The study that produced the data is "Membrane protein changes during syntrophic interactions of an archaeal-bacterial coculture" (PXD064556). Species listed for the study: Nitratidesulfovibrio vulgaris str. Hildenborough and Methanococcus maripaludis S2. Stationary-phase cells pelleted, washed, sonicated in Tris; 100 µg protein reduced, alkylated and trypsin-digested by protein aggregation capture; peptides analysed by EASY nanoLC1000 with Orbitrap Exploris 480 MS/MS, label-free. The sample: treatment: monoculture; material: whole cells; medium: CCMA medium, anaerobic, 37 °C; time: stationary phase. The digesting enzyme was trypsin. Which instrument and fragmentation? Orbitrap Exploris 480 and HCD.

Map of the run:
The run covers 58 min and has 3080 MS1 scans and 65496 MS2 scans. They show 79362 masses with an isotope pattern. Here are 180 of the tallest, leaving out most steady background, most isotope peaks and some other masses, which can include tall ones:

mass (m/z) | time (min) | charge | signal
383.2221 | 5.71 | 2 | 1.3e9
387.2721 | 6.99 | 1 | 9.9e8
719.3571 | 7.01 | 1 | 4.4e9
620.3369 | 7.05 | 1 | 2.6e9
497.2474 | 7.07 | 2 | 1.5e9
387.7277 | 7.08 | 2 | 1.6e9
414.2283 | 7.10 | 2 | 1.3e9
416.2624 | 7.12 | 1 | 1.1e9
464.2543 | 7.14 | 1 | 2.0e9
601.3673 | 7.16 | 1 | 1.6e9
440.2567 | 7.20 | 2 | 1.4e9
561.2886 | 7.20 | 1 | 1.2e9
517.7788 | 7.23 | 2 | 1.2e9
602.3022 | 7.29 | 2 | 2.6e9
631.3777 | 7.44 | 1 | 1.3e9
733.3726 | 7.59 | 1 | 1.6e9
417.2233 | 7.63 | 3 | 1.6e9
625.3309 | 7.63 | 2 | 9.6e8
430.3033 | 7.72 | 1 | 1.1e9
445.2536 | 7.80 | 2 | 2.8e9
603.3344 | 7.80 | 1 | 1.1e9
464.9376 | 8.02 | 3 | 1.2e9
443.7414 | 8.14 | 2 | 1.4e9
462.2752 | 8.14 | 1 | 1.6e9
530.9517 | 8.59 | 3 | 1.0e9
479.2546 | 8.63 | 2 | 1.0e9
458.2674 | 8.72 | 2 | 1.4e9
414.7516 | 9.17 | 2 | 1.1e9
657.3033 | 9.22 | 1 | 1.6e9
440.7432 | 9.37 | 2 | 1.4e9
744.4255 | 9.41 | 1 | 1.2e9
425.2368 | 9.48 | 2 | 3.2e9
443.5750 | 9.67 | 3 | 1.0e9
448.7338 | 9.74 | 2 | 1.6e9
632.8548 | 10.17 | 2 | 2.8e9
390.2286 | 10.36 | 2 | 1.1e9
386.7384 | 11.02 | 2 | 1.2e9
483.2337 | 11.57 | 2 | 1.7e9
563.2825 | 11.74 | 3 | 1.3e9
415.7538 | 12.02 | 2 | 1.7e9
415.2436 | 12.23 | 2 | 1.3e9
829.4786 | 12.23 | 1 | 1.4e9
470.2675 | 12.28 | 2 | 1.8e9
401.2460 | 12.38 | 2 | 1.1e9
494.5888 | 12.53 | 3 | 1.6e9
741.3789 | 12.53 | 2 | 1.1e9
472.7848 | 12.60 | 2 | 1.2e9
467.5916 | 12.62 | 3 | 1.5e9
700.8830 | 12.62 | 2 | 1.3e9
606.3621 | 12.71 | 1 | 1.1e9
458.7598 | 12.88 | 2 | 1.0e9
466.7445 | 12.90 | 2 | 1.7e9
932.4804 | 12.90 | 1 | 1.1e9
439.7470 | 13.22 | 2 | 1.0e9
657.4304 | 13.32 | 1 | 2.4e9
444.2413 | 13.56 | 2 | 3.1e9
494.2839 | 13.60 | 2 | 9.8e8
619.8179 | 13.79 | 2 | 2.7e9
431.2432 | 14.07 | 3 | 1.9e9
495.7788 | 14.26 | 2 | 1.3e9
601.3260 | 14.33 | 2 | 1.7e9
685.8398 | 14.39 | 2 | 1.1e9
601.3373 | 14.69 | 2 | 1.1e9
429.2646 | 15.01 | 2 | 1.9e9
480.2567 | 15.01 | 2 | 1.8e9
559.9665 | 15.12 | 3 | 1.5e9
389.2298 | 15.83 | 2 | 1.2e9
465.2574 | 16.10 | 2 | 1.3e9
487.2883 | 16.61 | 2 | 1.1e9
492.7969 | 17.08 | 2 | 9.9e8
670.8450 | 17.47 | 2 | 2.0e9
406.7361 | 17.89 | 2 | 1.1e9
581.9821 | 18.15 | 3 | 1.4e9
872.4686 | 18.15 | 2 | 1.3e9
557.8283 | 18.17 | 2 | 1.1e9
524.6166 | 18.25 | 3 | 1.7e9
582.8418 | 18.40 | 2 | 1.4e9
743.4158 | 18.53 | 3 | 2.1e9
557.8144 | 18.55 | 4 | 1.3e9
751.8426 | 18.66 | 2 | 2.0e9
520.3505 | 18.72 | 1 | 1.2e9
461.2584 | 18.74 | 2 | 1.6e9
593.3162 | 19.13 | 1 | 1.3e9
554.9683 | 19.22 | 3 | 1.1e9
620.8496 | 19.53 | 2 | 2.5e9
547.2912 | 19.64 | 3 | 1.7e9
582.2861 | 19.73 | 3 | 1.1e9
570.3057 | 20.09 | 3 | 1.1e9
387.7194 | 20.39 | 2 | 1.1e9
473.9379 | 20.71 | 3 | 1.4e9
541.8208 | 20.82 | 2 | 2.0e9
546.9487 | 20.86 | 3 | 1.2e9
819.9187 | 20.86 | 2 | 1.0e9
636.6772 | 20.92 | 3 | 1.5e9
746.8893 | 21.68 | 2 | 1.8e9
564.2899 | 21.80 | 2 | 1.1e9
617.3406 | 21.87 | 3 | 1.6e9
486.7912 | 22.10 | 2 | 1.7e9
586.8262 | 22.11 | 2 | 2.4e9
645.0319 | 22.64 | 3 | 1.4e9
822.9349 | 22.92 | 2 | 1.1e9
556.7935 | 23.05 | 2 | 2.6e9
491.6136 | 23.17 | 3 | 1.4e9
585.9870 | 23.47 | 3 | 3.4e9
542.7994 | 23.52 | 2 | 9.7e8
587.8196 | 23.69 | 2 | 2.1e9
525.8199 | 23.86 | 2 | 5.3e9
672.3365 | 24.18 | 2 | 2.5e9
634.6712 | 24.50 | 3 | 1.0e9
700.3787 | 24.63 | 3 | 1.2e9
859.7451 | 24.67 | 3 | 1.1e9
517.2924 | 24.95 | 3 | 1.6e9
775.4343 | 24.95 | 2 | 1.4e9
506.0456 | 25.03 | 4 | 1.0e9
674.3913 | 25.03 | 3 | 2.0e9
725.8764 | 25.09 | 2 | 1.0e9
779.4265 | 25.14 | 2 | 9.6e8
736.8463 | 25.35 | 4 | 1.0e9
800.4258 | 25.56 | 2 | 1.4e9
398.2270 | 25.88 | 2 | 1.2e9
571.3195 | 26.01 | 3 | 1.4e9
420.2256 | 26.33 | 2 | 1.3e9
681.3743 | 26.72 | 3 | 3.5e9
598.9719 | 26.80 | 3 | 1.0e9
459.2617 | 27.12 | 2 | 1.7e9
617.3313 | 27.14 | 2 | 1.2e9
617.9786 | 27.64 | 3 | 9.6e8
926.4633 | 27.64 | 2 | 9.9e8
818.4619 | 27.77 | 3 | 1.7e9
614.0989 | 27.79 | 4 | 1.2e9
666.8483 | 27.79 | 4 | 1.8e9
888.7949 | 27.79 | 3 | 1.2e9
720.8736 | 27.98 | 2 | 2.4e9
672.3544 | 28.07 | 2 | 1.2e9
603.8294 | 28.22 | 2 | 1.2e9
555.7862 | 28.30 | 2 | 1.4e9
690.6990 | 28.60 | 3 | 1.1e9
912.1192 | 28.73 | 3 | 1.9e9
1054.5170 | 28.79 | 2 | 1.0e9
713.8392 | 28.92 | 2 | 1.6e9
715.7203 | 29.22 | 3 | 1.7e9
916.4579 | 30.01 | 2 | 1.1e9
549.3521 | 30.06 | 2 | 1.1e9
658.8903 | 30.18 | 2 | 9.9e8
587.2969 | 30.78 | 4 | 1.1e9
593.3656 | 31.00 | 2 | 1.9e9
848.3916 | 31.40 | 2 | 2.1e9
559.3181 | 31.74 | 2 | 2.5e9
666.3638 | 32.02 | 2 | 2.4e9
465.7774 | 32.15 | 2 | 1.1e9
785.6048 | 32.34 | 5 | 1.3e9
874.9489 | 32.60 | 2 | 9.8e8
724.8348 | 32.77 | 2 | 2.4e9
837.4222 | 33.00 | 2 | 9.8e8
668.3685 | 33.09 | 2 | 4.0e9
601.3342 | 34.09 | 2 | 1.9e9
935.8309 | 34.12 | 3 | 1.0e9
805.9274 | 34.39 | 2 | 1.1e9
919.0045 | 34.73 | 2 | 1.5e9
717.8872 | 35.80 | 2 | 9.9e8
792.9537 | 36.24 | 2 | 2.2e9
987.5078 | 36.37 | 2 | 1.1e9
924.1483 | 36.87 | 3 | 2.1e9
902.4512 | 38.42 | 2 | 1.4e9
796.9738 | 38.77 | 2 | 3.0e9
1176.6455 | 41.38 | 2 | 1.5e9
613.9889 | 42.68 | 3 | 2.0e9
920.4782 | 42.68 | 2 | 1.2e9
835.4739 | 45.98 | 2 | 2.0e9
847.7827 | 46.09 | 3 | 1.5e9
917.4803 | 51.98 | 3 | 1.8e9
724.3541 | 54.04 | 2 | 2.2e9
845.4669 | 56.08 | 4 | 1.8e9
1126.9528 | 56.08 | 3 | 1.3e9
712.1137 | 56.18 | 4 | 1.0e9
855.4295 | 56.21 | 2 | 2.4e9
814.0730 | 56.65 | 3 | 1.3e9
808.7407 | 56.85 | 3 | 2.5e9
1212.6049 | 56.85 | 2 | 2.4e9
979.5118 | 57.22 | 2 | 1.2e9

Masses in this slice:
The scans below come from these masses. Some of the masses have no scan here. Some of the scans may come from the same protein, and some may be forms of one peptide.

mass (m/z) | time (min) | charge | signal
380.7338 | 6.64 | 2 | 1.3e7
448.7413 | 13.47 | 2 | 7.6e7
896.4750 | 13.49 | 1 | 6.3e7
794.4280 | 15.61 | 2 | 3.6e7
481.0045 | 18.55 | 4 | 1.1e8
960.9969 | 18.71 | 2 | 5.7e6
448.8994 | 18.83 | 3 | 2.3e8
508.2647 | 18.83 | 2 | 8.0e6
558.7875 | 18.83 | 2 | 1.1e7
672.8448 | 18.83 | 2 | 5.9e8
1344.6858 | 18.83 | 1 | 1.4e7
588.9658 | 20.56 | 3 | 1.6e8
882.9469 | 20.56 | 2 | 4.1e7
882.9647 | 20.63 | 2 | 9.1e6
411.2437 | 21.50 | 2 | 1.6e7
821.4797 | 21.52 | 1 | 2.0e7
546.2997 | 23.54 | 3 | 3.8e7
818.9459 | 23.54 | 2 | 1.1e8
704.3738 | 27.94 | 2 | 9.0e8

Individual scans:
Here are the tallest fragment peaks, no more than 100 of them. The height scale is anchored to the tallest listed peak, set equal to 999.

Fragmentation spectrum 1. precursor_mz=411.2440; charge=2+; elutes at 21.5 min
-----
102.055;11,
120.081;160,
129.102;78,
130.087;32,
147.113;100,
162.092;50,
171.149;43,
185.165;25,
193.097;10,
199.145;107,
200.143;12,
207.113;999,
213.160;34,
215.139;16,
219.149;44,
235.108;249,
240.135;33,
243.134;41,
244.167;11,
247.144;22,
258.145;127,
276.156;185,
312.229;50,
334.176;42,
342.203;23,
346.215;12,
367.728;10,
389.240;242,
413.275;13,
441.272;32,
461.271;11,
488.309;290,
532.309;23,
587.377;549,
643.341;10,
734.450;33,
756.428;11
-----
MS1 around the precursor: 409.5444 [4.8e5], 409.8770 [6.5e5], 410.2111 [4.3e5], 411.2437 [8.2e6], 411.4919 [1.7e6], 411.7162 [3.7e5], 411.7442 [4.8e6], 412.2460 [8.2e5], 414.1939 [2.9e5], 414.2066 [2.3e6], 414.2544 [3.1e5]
Candidate: SFVVIEK - firm, 99%
Protein: Small ribosomal subunit protein uS17 (rps17, Q6LXE4)
Matched peaks: 102.055 Imm-E, 120.081 Imm-F, 129.102 y1-18, 130.087 y1-17, 147.113 y1, 171.149 int VV-28, 185.165 int VI-28, 199.145 int VV, 207.113 a2, 213.160 int VI, 215.139 int IE-28, 219.149 int FV-28, 235.108 b2, 243.134 int IE, 247.144 int FV, 258.145 y2-18, 276.156 y2, 312.229 int VVI, 334.176 b3, 342.203 int VIE, 346.215 int FVV, 367.728 y6^2+, 389.240 y3, 441.272 int VVIE, 488.309 y4, 587.377 y5, 734.450 y6

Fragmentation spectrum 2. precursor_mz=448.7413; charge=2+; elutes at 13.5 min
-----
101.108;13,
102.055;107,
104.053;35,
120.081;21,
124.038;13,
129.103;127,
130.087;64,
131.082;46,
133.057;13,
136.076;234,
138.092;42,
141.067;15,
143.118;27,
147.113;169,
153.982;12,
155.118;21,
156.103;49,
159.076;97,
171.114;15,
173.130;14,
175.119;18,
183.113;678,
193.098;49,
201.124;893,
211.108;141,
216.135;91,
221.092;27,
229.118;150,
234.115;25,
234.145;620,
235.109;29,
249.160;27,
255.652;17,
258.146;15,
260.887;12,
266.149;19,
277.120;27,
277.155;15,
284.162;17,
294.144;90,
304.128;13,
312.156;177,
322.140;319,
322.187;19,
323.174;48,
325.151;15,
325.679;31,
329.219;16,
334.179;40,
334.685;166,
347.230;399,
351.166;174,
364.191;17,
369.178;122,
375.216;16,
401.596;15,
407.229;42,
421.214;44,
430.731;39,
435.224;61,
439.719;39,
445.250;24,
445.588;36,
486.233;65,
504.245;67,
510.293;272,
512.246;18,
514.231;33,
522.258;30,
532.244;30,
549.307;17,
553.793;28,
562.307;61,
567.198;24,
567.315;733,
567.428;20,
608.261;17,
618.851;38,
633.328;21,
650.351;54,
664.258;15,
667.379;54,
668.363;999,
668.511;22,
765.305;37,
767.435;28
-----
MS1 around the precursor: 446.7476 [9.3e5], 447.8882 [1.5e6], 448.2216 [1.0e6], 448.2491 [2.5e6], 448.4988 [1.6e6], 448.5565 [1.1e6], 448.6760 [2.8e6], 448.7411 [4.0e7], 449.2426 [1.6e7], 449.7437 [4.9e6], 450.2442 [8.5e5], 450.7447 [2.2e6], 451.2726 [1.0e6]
Candidate: EVTGYISK - firm, 99%
Protein: Small ribosomal subunit protein uS17 (rps17, Q6LXE4)
Matched peaks: 101.108 Imm-K, 102.055 a1, 129.103 y1-18, 130.087 y1-17, 131.082 int TG-28, 136.076 Imm-Y, 141.067 int TG-18, 147.113 y1, 159.076 int TG, 193.098 int GY-28, 201.124 a2, 211.108 b2-18, 216.135 y2-18, 221.092 int GY, 229.118 b2, 234.145 y2, 249.160 int YI-28, 255.652 y4^2+, 258.146 int VTG, 277.155 int YI, 284.162 y5^2+, 304.128 int TGY-18, 312.156 b3-18, 322.140 int TGY, 325.679 y6-18^2+, 329.219 y3-18, 334.179 int GYI, 334.685 y6^2+, 347.230 y3, 364.191 int YIS, 369.178 b4-18, 375.216 y7-18^2+, 435.224 int TGYI, 510.293 y4, 532.244 b5-18, 549.307 y5-18, 567.315 y5, 650.351 y6-18, 668.363 y6, 767.435 y7

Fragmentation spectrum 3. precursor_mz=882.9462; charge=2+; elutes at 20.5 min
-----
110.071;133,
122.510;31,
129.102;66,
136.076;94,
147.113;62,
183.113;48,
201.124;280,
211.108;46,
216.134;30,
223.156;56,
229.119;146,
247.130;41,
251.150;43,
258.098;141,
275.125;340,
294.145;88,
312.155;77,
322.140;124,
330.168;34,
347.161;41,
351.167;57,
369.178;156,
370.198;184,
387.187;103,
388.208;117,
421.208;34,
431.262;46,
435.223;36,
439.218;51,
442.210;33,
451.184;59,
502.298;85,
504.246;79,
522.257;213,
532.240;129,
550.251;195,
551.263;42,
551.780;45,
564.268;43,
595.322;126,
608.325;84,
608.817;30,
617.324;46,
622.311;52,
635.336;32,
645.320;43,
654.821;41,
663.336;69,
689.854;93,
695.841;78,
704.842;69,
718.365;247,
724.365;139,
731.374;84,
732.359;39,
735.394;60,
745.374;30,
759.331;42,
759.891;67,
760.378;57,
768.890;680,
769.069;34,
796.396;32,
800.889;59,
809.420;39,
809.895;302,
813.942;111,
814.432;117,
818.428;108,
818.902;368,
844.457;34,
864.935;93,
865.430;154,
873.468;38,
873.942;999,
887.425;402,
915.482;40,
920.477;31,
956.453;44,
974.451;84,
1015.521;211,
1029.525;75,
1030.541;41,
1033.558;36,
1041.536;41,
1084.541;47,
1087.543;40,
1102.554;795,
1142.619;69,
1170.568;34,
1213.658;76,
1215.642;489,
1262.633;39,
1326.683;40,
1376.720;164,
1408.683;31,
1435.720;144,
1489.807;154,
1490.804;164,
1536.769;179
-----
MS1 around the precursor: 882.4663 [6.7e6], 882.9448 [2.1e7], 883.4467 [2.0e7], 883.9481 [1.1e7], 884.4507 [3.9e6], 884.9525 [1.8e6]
Against scan 2, this peptide measures about 868.41 Da heavier. Recurring here: that scan's b2 and y1. Shifted by that mass, divided by the ion's charge: that scan's y2 to 1102.554 (y8 here), y3 to 1215.642 (y9 here), y4^2+ to 689.854 (y10^2+ here), y5 to 1435.720 (y11 here), y5^2+ to 718.365 (y11^2+ here).
Candidate: EVTGYISKYERYEK - firm, 99%
Protein: Small ribosomal subunit protein uS17 (rps17, Q6LXE4)
Matched peaks: 129.102 y1-18, 136.076 Imm-Y, 147.113 y1, 201.124 a2, 211.108 b2-18, 216.134 int SK, 229.119 b2, 312.155 b3-18, 322.140 int TGY, 330.168 b3, 369.178 b4-18, 387.187 b4, 421.208 y3-18, 435.223 int TGYI, 439.218 y3, 522.257 a5, 532.240 b5-18, 550.251 b5, 551.780 y8^2+, 595.322 y4, 608.325 y9^2+, 635.336 a6, 645.320 b6-18, 663.336 b6, 689.854 y10^2+, 718.365 y11^2+, 724.365 y5, 732.359 b7-18, 745.374 b12^2+, 759.891 y12-18^2+, 760.378 y12-17^2+, 768.890 y12^2+, 800.889 b13-18^2+, 809.420 y13-18^2+, 809.895 b13^2+, 818.428 y13^2+, 873.942 precursor-18^2+, 887.425 y6, 1015.521 y7, 1041.536 b9, 1084.541 y8-18, 1102.554 y8, 1170.568 b10, 1215.642 y9, 1326.683 b11, 1435.720 y11, 1536.769 y12

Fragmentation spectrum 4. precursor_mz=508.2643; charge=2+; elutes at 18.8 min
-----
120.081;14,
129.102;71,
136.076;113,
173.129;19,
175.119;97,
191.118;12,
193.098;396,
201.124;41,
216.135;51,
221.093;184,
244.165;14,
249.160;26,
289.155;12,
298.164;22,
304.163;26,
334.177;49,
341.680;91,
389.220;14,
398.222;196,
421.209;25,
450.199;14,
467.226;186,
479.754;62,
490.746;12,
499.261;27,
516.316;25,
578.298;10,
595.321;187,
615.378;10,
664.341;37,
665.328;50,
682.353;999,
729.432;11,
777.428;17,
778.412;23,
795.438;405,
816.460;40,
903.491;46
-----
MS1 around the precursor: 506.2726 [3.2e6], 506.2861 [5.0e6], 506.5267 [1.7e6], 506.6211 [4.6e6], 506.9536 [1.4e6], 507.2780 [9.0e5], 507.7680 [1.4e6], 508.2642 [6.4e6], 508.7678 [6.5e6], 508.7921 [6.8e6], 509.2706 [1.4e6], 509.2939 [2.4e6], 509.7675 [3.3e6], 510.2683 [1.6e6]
Candidate: GYISKYER - firm, 99%
Protein: Small ribosomal subunit protein uS17 (rps17, Q6LXE4)
Matched peaks: 136.076 Imm-Y, 173.129 int IS-28, 175.119 y1, 193.098 a2, 201.124 int IS, 216.135 int SK, 221.093 b2, 289.155 y4-18^2+, 298.164 y4^2+, 304.163 y2, 334.177 b3, 341.680 y5^2+, 389.220 y6-18^2+, 398.222 y6^2+, 421.209 b4, 450.199 y3-17, 467.226 y3, 479.754 y7^2+, 499.261 precursor-18^2+, 578.298 y4-17, 595.321 y4, 664.341 y5-18, 665.328 y5-17, 682.353 y5, 777.428 y6-18, 778.412 y6-17, 795.438 y6

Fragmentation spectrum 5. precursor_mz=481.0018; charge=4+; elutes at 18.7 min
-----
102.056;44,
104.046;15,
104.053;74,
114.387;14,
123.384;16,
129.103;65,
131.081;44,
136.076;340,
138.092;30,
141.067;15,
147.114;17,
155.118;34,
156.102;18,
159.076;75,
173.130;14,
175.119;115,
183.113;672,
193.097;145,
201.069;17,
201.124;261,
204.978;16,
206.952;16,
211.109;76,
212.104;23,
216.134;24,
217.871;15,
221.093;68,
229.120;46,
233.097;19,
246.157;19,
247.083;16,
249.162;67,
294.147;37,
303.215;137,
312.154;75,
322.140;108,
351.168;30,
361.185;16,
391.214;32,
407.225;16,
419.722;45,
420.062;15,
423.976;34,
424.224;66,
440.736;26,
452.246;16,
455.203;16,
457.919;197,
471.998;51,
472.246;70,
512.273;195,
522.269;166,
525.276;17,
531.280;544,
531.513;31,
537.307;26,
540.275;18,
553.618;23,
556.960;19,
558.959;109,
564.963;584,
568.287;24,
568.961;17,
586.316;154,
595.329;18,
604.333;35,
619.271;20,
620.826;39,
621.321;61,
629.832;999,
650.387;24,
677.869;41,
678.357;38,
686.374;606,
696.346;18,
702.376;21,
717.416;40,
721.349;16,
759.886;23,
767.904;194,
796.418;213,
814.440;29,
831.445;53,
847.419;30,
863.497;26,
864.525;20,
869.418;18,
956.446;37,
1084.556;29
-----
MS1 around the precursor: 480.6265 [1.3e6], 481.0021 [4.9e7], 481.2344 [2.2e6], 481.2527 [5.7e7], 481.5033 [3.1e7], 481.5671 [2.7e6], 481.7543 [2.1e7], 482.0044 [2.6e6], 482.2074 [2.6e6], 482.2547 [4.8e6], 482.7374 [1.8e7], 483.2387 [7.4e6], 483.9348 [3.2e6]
Compared with scan 3, the neutral mass is about 156.10 Da heavier. Shared peaks include that scan's b2. Shifted by that mass, divided by the ion's charge: that scan's y1 to 303.215 (y2 here), y8^2+ to 629.832 (y9^2+ here), y9^2+ to 686.374 (y10^2+ here), y10^2+ to 767.904 (y11^2+ here), y11^2+ to 796.418 (y12^2+ here).
Candidate: EVTGYISKYERYEKR - firm, 99%
Protein: Small ribosomal subunit protein uS17 (rps17, Q6LXE4)
Matched peaks: 102.056 a1, 131.081 int TG-28, 136.076 Imm-Y, 141.067 int TG-18, 159.076 int TG, 175.119 y1, 193.097 int GY-28, 201.124 a2, 211.109 b2-18, 216.134 int SK, 221.093 int GY, 229.120 b2, 303.215 y2, 312.154 b3-18, 322.140 int TGY, 391.214 y8^3+, 423.976 y13^4+, 424.224 y13^4+ M+1, 440.736 y6^2+, 457.919 y10^3+, 512.273 y11^3+, 522.269 y7^2+, 531.280 y12^3+, 564.963 y13^3+, 586.316 y8^2+, 620.826 y9-18^2+, 621.321 y9-17^2+, 629.832 y9^2+, 686.374 y10^2+, 767.904 y11^2+, 796.418 y12^2+

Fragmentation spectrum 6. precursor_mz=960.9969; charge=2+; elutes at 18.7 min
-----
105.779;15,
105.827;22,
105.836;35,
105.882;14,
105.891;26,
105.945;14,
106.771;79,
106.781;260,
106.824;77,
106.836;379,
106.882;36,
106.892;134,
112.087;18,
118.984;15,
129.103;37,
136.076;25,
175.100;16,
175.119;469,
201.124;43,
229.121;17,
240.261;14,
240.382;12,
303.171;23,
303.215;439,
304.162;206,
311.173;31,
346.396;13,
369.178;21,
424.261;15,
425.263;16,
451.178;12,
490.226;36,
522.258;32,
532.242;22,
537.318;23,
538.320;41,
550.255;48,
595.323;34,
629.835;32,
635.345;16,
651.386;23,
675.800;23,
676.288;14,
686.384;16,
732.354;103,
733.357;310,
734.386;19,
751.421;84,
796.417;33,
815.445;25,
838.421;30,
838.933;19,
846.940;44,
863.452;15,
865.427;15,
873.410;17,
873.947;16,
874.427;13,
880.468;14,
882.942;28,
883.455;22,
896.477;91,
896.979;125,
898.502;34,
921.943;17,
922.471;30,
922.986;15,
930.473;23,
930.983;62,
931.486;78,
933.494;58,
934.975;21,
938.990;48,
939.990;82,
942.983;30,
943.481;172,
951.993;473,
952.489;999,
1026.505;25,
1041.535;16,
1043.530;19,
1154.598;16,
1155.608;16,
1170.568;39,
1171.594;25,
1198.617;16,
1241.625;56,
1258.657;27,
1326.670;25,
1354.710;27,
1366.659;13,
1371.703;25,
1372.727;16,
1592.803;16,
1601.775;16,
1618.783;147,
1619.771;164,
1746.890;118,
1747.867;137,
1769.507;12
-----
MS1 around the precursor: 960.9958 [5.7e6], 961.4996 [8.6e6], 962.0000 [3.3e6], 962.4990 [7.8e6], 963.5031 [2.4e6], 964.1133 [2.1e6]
Same neutral mass as scan 5, at another charge and at about the same time. The peaks in common include that scan's b2, y1, y2, y7^2+, y9^2+, y10^2+ and y12^2+.
Candidate: EVTGYISKYERYEKR - firm, 99%
Protein: Small ribosomal subunit protein uS17 (rps17, Q6LXE4)
Matched peaks: 112.087 Imm-R-17, 136.076 Imm-Y, 175.119 y1, 201.124 a2, 229.121 b2, 303.215 y2, 369.178 b4-18, 522.258 y7^2+, 532.242 b5-18, 550.255 b5, 595.323 y4, 629.835 y9^2+, 686.384 y10^2+, 732.354 b7-18, 734.386 y5-17, 751.421 y5, 796.417 y12^2+, 838.421 y13-17^2+, 846.940 y13^2+, 863.452 y6-17, 865.427 b14-17^2+, 873.947 b14^2+, 880.468 y6, 896.477 y14^2+, 896.979 y14^2+ M+1, 951.993 precursor-18^2+, 952.489 precursor-17^2+, 1026.505 y7-17, 1041.535 b9, 1043.530 y7, 1154.598 y8-17, 1155.608 y8-17 M+1, 1170.568 b10, 1241.625 y9-17, 1258.657 y9, 1326.670 b11, 1354.710 y10-17, 1601.775 b13-17, 1618.783 b13, 1746.890 b14

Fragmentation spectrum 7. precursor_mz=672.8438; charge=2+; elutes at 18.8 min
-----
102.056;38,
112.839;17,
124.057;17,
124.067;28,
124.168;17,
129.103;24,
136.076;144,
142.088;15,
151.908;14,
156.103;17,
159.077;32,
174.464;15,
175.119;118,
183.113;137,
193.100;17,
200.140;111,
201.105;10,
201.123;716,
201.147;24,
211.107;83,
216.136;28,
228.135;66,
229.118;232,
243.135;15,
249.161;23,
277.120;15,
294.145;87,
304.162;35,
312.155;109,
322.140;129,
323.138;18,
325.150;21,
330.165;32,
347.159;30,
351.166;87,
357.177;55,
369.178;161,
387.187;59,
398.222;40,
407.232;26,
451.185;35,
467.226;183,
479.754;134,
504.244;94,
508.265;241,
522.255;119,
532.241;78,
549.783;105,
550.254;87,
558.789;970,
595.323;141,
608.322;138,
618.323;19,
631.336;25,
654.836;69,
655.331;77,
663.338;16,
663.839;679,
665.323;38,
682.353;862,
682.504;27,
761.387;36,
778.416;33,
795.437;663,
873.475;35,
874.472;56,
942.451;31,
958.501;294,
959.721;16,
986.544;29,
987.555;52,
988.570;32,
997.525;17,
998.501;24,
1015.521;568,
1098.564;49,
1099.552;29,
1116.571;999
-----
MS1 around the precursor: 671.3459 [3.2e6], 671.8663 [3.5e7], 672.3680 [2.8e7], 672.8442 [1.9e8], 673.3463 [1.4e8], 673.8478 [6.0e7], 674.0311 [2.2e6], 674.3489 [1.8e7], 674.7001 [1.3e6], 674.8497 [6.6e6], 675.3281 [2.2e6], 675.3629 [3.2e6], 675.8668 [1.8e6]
Against scan 4, the neutral mass is about 329.16 Da heavier. The two peak together, so the shorter may have broken off the longer in the ion source. Shared peaks include scan 4's y1, y2, y3, y4, y5, y6, y6^2+ and y7^2+. Moved by the same mass: that scan's b2 to 550.254 (b5 here), b3 to 663.338 (b6 here).
Candidate: EVTGYISKYER - firm, 99%
Protein: Small ribosomal subunit protein uS17 (rps17, Q6LXE4)
Matched peaks: 102.056 a1, 136.076 Imm-Y, 159.077 int TG, 175.119 y1, 201.123 a2, 211.107 b2-18, 216.136 int SK, 229.118 b2, 304.162 y2, 312.155 b3-18, 322.140 int TGY, 330.165 b3, 369.178 b4-18, 387.187 b4, 398.222 y6^2+, 467.226 y3, 479.754 y7^2+, 508.265 y8^2+, 522.255 a5, 532.241 b5-18, 549.783 y9-18^2+, 550.254 b5, 558.789 y9^2+, 595.323 y4, 608.322 y10^2+, 663.338 b6, 663.839 precursor-18^2+, 665.323 y5-17, 682.353 y5, 778.416 y6-17, 795.437 y6, 958.501 y7, 998.501 y8-17, 1015.521 y8, 1098.564 y9-18, 1099.552 y9-17, 1116.571 y9

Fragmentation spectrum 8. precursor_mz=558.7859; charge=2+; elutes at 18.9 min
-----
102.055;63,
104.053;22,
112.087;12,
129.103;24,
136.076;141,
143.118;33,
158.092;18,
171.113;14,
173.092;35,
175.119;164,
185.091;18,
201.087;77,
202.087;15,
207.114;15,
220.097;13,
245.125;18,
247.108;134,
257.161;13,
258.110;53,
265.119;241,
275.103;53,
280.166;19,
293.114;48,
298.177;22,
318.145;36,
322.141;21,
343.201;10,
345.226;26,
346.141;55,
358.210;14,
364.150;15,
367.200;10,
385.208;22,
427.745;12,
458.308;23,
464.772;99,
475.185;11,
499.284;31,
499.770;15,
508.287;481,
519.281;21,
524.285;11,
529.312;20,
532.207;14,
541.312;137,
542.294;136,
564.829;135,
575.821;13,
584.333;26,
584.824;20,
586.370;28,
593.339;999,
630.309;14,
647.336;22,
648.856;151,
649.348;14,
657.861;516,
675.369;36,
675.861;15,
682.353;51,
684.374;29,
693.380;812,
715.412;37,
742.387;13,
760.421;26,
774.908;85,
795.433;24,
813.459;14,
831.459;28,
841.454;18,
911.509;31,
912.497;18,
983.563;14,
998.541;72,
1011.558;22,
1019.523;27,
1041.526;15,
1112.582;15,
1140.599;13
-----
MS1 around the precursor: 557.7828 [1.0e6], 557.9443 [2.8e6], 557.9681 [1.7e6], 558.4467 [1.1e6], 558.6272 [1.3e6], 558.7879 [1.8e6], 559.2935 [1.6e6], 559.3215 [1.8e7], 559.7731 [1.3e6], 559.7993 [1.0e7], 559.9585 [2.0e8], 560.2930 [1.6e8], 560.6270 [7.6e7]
Candidate: none found

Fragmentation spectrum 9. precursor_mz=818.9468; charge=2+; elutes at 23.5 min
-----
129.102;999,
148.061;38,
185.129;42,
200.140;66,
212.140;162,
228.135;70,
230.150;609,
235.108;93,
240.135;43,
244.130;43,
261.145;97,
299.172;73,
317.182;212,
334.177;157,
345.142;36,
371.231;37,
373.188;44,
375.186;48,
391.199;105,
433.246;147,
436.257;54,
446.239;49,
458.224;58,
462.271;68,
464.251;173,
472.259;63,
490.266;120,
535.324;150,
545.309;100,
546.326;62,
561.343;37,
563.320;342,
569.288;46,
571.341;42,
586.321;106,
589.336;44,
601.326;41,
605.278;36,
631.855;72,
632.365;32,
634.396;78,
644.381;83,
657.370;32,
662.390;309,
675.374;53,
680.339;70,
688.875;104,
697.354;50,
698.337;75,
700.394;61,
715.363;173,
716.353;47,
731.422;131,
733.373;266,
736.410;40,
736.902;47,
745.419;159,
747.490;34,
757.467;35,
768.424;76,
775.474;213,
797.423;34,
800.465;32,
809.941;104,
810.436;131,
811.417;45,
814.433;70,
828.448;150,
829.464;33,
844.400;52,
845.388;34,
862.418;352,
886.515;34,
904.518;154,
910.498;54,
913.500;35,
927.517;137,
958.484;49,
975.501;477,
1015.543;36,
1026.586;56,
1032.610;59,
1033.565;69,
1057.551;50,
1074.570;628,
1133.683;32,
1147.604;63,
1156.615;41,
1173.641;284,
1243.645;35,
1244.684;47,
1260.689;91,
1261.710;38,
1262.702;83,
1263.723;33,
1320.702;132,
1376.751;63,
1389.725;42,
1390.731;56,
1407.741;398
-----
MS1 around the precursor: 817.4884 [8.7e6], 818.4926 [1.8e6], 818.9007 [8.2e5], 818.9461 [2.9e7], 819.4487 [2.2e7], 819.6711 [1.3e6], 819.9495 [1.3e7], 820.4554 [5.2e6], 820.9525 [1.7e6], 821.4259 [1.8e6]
Candidate: TKSFVVIEKTENLE - firm, 99%
Protein: Small ribosomal subunit protein uS17 (rps17, Q6LXE4)
Matched peaks: 148.061 y1, 200.140 int NL-28, 212.140 b2-18, 228.135 int NL, 230.150 b2, 235.108 int SF, 261.145 y2, 299.172 b3-18, 317.182 b3, 334.177 int SFV, 345.142 int TEN, 371.231 int IEK, 375.186 y3, 433.246 int SFVV, 436.257 a4, 446.239 b4-18, 458.224 int TENL, 462.271 int KSFV, 464.251 b4, 535.324 a5, 545.309 b5-18, 563.320 b5, 605.278 y5, 631.855 b11^2+, 634.396 a6, 644.381 b6-18, 662.390 b6, 688.875 b12^2+, 715.363 y6-18, 716.353 y6-17, 733.373 y6, 736.410 b13-18^2+, 736.902 b13-17^2+, 745.419 b13^2+, 757.467 b7-18, 768.424 y13^2+, 775.474 b7, 809.941 precursor-18^2+, 810.436 precursor-17^2+, 844.400 y7-18, 845.388 y7-17, 862.418 y7, 904.518 b8, 975.501 y8, 1032.610 b9, 1057.551 y9-17, 1074.570 y9, 1156.615 y10-17, 1173.641 y10, 1244.684 b11-18, 1262.702 b11, 1320.702 y11, 1376.751 b12, 1389.725 y12-18, 1390.731 y12-18 M+1, 1407.741 y12

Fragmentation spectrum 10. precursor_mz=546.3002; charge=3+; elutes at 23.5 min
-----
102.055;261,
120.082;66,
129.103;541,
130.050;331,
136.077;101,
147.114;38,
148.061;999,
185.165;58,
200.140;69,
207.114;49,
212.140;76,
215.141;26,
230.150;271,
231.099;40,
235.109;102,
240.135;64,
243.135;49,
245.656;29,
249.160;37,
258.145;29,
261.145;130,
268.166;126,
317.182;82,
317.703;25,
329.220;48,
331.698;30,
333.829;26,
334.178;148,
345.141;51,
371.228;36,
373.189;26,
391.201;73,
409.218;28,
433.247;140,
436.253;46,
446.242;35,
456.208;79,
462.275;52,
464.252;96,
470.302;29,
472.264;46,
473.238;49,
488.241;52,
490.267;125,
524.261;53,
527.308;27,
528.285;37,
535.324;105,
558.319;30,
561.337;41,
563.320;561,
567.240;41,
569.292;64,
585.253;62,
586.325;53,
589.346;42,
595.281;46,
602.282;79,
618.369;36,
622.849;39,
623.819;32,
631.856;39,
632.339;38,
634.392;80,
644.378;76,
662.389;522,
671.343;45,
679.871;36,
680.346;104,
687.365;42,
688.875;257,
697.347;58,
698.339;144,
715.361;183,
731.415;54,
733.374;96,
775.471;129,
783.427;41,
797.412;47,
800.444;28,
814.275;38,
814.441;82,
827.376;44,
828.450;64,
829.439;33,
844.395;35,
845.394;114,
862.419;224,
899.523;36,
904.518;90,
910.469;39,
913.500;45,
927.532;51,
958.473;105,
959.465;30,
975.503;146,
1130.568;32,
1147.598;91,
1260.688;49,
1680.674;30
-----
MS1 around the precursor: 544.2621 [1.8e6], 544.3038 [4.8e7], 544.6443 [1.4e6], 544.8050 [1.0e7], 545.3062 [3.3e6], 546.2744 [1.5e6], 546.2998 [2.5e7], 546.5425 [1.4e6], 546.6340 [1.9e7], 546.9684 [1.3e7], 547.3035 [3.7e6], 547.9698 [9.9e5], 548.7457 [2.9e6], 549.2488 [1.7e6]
Same neutral mass as scan 9, in a different charge state and at about the same time. The peaks in common include scan 9's b8, b11^2+, b12^2+, y1, y2, y6, y7 and y8.
Candidate: TKSFVVIEKTENLE - firm, 99%
Protein: Small ribosomal subunit protein uS17 (rps17, Q6LXE4)
Matched peaks: 102.055 Imm-E, 120.082 Imm-F, 130.050 y1-18, 148.061 y1, 207.114 int SF-28, 212.140 b2-18, 230.150 b2, 231.099 int TE, 235.109 int SF, 240.135 int EK-18, 243.135 y2-18, 258.145 int EK, 261.145 y2, 317.182 b3, 331.698 b6^2+, 334.178 int SFV, 345.141 int TEN, 371.228 int IEK, 433.247 int SFVV, 436.253 a4, 446.242 b4-18, 462.275 int KSFV, 464.252 b4, 470.302 int VIEK, 473.238 int KTEN, 535.324 a5, 563.320 b5, 622.849 b11-18^2+, 631.856 b11^2+, 634.392 a6, 644.378 b6-18, 662.389 b6, 679.871 b12-18^2+, 688.875 b12^2+, 715.361 y6-18, 733.374 y6, 775.471 b7, 845.394 y7-17, 862.419 y7, 904.518 b8, 958.473 y8-17, 975.503 y8

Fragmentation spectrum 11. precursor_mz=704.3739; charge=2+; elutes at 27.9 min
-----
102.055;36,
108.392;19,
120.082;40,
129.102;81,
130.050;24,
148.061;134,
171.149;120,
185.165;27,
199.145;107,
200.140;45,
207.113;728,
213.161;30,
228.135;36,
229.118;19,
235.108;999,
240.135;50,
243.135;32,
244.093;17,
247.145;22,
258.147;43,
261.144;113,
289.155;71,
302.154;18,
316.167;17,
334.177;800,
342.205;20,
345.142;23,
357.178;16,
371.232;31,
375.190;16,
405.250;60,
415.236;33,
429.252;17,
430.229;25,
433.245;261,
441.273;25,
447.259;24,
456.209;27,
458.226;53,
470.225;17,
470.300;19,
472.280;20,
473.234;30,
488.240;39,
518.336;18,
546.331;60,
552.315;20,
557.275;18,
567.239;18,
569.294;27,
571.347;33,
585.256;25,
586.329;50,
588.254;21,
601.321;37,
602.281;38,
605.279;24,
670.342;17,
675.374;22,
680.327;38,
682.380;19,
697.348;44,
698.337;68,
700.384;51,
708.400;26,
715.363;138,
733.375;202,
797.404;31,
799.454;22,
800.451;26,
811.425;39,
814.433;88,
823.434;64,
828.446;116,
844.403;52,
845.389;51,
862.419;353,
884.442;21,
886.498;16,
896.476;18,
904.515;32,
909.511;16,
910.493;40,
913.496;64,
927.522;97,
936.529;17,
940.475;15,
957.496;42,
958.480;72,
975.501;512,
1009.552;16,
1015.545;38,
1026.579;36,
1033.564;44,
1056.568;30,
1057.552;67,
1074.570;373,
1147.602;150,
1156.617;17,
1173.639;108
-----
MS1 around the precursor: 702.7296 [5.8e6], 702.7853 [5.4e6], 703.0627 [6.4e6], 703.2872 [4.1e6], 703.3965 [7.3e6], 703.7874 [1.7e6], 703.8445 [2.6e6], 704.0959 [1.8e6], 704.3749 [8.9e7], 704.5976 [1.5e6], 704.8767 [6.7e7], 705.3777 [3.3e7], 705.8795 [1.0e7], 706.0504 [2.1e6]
Compared with scan 10, the neutral mass is about 229.15 Da lighter. Shared peaks include that scan's y1, y2, y6, y7 and y8. Shifted by that mass: that scan's b4 to 235.108 (b2 here), b5 to 334.177 (b3 here), b6 to 433.245 (b4 here), b7 to 546.331 (b5 here), b8 to 675.374 (b6 here).
Candidate: SFVVIEKTENLE - firm, 99%
Protein: Small ribosomal subunit protein uS17 (rps17, Q6LXE4)
Matched peaks: 102.055 Imm-E, 120.082 Imm-F, 130.050 y1-18, 148.061 y1, 171.149 int VV-28, 185.165 int VI-28, 199.145 int VV, 200.140 int NL-28, 207.113 a2, 213.161 int VI, 228.135 int NL, 235.108 b2, 240.135 int EK-18, 243.135 y2-18, 244.093 int EN, 247.145 int FV, 258.147 int EK, 261.144 y2, 316.167 b3-18, 334.177 b3, 342.205 int VIE, 345.142 int TEN, 357.178 y3-18, 371.232 int IEK, 375.190 y3, 405.250 a4, 415.236 b4-18, 433.245 b4, 441.273 int VVIE, 458.226 int TENL, 470.300 int VIEK, 472.280 int IEKT, 473.234 int KTEN, 488.240 int EKTE, 518.336 a5, 546.331 b5, 588.254 y5-17, 605.279 y5, 675.374 b6, 715.363 y6-18, 733.375 y6, 844.403 y7-18, 845.389 y7-17, 862.419 y7, 886.498 b8-18, 904.515 b8, 957.496 y8-18, 958.480 y8-17, 975.501 y8, 1015.545 b9-18, 1033.564 b9, 1056.568 y9-18, 1057.552 y9-17, 1074.570 y9, 1147.602 b10, 1156.617 y10-17, 1173.639 y10

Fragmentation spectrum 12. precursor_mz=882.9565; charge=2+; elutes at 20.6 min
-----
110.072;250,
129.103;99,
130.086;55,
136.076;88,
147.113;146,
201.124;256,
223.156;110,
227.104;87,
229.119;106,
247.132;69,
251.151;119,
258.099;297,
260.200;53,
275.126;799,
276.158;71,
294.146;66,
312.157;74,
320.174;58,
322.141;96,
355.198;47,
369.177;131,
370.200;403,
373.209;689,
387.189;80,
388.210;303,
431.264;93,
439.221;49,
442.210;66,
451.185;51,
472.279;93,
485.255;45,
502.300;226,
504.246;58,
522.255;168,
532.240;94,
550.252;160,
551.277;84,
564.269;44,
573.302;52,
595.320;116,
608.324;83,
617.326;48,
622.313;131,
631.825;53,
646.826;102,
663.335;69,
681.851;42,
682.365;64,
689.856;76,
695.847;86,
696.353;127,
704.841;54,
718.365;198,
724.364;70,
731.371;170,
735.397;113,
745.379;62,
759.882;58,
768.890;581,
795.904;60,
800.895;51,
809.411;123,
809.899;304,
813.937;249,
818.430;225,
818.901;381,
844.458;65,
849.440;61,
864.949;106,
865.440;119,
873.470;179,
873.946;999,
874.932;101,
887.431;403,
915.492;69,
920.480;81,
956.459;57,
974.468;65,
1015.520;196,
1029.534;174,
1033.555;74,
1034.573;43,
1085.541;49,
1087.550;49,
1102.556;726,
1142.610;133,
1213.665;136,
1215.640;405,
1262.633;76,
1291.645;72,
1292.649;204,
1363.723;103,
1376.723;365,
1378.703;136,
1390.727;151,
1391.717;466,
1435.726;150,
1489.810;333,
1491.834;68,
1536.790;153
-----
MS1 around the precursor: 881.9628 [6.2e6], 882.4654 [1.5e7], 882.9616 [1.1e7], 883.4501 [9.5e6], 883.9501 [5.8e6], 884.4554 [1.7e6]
Same precursor as scan 3 and at about the same time. Shared peaks include scan 3's y8, y9, y9^2+, y10^2+, y11, y11^2+, y12^2+ and y13^2+.
Candidate: EVTGYISKYERYEK - good, 90%
Protein: Small ribosomal subunit protein uS17 (rps17, Q6LXE4)
Matched peaks: 129.103 y1-18, 130.086 y1-17, 136.076 Imm-Y, 147.113 y1, 201.124 a2, 229.119 b2, 276.158 y2, 312.157 b3-18, 320.174 int RY, 322.141 int TGY, 369.177 b4-18, 387.189 b4, 439.221 y3, 522.255 a5, 532.240 b5-18, 550.252 b5, 595.320 y4, 608.324 y9^2+, 663.335 b6, 689.856 y10^2+, 718.365 y11^2+, 724.364 y5, 759.882 y12-18^2+, 768.890 y12^2+, 800.895 b13-18^2+, 809.899 b13^2+, 818.430 y13^2+, 873.946 precursor-18^2+, 887.431 y6, 1015.520 y7, 1102.556 y8, 1215.640 y9, 1378.703 y10, 1435.726 y11

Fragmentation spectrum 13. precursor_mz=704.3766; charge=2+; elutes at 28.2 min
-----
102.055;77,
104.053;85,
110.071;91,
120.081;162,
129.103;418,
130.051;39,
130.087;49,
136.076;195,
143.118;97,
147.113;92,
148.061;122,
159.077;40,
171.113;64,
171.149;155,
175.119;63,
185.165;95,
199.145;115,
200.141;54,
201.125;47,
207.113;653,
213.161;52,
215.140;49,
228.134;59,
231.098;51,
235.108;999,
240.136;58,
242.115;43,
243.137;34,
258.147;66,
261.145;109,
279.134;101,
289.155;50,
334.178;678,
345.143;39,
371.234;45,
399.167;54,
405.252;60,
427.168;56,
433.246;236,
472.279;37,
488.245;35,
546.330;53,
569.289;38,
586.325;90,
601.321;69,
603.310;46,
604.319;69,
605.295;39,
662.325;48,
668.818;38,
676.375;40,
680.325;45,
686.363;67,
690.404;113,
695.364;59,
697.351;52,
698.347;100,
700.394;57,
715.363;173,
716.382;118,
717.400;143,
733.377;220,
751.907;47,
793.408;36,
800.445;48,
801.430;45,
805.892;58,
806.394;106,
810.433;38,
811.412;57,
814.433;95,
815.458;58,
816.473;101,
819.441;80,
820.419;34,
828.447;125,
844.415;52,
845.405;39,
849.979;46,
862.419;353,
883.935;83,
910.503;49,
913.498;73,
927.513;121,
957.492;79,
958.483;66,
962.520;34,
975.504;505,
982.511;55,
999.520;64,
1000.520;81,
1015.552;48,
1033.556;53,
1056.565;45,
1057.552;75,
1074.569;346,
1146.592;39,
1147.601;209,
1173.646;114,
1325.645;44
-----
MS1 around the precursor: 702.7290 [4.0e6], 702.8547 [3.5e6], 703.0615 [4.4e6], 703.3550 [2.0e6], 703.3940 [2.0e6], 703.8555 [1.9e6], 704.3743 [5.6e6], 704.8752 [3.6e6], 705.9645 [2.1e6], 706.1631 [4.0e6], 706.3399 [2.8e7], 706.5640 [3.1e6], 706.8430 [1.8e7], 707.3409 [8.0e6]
Same precursor as scan 11 and at about the same time. Shared peaks include scan 11's b10, y1, y2, y6, y7, y8, y9 and y10.
Candidate: SFVVIEKTENLE - firm, 99%
Protein: Small ribosomal subunit protein uS17 (rps17, Q6LXE4)
Matched peaks: 102.055 Imm-E, 120.081 Imm-F, 130.051 y1-18, 148.061 y1, 171.149 int VV-28, 185.165 int VI-28, 199.145 int VV, 200.141 int NL-28, 207.113 a2, 213.161 int VI, 228.134 int NL, 231.098 int TE, 235.108 b2, 240.136 int EK-18, 243.137 y2-18, 258.147 int EK, 261.145 y2, 334.178 b3, 345.143 int TEN, 405.252 a4, 433.246 b4, 472.279 int IEKT, 546.330 b5, 695.364 precursor-18^2+, 715.363 y6-18, 733.377 y6, 844.415 y7-18, 862.419 y7, 957.492 y8-18, 958.483 y8-17, 975.504 y8, 1015.552 b9-18, 1033.556 b9, 1056.565 y9-18, 1057.552 y9-17, 1074.569 y9, 1147.601 b10, 1173.646 y10

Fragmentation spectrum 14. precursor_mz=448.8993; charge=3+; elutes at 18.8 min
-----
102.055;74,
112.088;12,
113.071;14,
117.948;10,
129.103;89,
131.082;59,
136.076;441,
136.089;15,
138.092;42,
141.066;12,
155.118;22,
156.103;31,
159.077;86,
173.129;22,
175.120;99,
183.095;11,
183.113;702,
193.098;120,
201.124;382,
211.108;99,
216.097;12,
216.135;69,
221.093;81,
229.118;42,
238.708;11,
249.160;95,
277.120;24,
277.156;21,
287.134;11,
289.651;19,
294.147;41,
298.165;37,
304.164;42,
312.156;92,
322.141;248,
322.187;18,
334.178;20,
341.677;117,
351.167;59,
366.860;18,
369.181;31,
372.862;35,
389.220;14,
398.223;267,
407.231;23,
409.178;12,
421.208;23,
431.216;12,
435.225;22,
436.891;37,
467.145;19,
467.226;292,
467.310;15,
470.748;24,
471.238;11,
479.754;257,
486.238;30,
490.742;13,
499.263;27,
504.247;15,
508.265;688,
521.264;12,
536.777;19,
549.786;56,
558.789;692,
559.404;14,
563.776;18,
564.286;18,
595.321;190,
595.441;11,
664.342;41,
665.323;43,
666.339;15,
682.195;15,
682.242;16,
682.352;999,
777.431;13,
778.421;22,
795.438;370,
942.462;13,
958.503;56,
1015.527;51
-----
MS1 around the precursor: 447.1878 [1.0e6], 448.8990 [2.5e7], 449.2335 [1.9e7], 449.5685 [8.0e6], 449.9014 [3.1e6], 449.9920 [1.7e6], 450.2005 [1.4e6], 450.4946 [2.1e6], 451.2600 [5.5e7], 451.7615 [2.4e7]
The same neutral mass as scan 7, in a different charge state and at about the same time. The peaks in common include scan 7's y5, y6, y6^2+, y7, y7^2+, y8, y8^2+ and y9^2+.
Candidate: EVTGYISKYER - firm, 99%
Protein: Small ribosomal subunit protein uS17 (rps17, Q6LXE4)
Matched peaks: 102.055 a1, 112.088 Imm-R-17, 131.082 int TG-28, 136.076 Imm-Y, 141.066 int TG-18, 159.077 int TG, 175.120 y1, 193.098 int GY-28, 201.124 a2, 211.108 b2-18, 216.135 int SK, 221.093 int GY, 229.118 b2, 249.160 int YI-28, 277.156 int YI, 287.134 y2-17, 289.651 y4-17^2+, 298.165 y4^2+, 304.164 y2, 312.156 b3-18, 322.141 int TGY, 334.178 int GYI, 341.677 y5^2+, 369.181 b4-18, 372.862 y9^3+, 389.220 y6-18^2+, 398.223 y6^2+, 421.208 int KYE, 435.225 int TGYI, 467.226 y3, 470.748 y7-18^2+, 471.238 y7-17^2+, 479.754 y7^2+, 499.263 y8-18^2+, 508.265 y8^2+, 521.264 b9^2+, 549.786 y9-18^2+, 558.789 y9^2+, 595.321 y4, 664.342 y5-18, 665.323 y5-17, 682.352 y5, 777.431 y6-18, 795.438 y6, 958.503 y7, 1015.527 y8

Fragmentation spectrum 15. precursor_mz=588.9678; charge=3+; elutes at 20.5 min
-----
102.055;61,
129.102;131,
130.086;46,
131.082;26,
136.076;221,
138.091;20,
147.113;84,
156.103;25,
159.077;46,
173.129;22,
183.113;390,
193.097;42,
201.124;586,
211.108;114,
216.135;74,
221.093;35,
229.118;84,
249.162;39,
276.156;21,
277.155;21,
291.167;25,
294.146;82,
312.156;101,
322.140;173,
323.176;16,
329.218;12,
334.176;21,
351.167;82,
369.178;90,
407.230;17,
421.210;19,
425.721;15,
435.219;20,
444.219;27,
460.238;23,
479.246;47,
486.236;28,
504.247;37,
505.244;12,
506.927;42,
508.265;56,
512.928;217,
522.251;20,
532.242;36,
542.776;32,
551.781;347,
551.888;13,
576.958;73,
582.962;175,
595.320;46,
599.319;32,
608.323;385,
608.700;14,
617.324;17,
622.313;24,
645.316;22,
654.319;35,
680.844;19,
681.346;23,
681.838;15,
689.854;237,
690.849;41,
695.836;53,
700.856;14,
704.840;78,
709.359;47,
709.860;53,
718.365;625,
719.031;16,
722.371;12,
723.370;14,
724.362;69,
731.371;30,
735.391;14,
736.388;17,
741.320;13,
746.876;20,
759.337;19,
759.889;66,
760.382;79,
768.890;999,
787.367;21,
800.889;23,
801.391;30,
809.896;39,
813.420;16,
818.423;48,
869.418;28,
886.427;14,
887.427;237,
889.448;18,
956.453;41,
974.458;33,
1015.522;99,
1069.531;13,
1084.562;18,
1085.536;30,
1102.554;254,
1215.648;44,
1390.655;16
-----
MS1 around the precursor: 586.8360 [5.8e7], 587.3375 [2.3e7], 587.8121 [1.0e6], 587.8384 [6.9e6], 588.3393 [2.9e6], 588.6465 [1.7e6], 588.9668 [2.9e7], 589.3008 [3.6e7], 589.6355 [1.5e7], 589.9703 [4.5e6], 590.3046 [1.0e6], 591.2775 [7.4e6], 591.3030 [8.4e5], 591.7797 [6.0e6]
The same neutral mass as scan 3, in a different charge state and at about the same time. The peaks in common include scan 3's y8, y8^2+, y9, y9^2+, y10^2+, y11^2+, y12^2+ and y13^2+.
Candidate: EVTGYISKYERYEK - firm, 99%
Protein: Small ribosomal subunit protein uS17 (rps17, Q6LXE4)
Matched peaks: 102.055 a1, 129.102 y1-18, 130.086 y1-17, 131.082 int TG-28, 136.076 Imm-Y, 147.113 y1, 159.077 int TG, 193.097 int GY-28, 201.124 a2, 211.108 b2-18, 216.135 int SK, 221.093 int GY, 229.118 b2, 249.162 int YI-28, 276.156 y2, 277.155 int YI, 312.156 b3-18, 322.140 int TGY, 329.218 int ISK, 334.176 int GYI, 369.178 b4-18, 421.210 y3-18, 444.219 y6^2+, 479.246 y11^3+, 508.265 y7^2+, 512.928 y12^3+, 532.242 b5-18, 542.776 y8-18^2+, 551.781 y8^2+, 582.962 precursor-18^3+, 595.320 y4, 599.319 y9-18^2+, 608.323 y9^2+, 680.844 y10-18^2+, 681.346 y10-17^2+, 689.854 y10^2+, 709.359 y11-18^2+, 709.860 y11-18^2+ M+1, 718.365 y11^2+, 724.362 y5, 759.889 y12-18^2+, 760.382 y12-17^2+, 768.890 y12^2+, 800.889 b13-18^2+, 801.391 b13-18^2+ M+1, 809.896 b13^2+, 818.423 y13^2+, 869.418 y6-18, 887.427 y6, 1015.522 y7, 1085.536 y8-17, 1102.554 y8, 1215.648 y9

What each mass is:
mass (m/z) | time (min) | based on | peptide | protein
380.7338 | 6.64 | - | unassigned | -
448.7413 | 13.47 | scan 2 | EVTGYISK | rps17
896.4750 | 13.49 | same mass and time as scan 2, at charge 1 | EVTGYISK | rps17
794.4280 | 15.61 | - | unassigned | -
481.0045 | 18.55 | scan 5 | EVTGYISKYERYEKR | rps17
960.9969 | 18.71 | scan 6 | EVTGYISKYERYEKR | rps17
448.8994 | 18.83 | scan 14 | EVTGYISKYER | rps17
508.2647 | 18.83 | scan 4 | GYISKYER | rps17
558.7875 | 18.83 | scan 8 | unassigned | -
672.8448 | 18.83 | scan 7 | EVTGYISKYER | rps17
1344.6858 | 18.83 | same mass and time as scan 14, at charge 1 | EVTGYISKYER | rps17
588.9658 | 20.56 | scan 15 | EVTGYISKYERYEK | rps17
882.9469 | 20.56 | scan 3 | EVTGYISKYERYEK | rps17
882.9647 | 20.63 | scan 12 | EVTGYISKYERYEK | rps17
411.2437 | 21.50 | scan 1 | SFVVIEK | rps17
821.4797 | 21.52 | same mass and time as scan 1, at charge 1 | SFVVIEK | rps17
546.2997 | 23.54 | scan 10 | TKSFVVIEKTENLE | rps17
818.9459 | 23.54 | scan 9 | TKSFVVIEKTENLE | rps17
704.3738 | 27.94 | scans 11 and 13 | SFVVIEKTENLE | rps17

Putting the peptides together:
- Scans 1, 2, 3, 4, 5, 6, 7, 9, 10, 11, 12, 13, 14 and 15: 8 peptides of Small ribosomal subunit protein uS17 (rps17, Q6LXE4). These scans cover residues 51-65 and 96-109 of its 109 residues.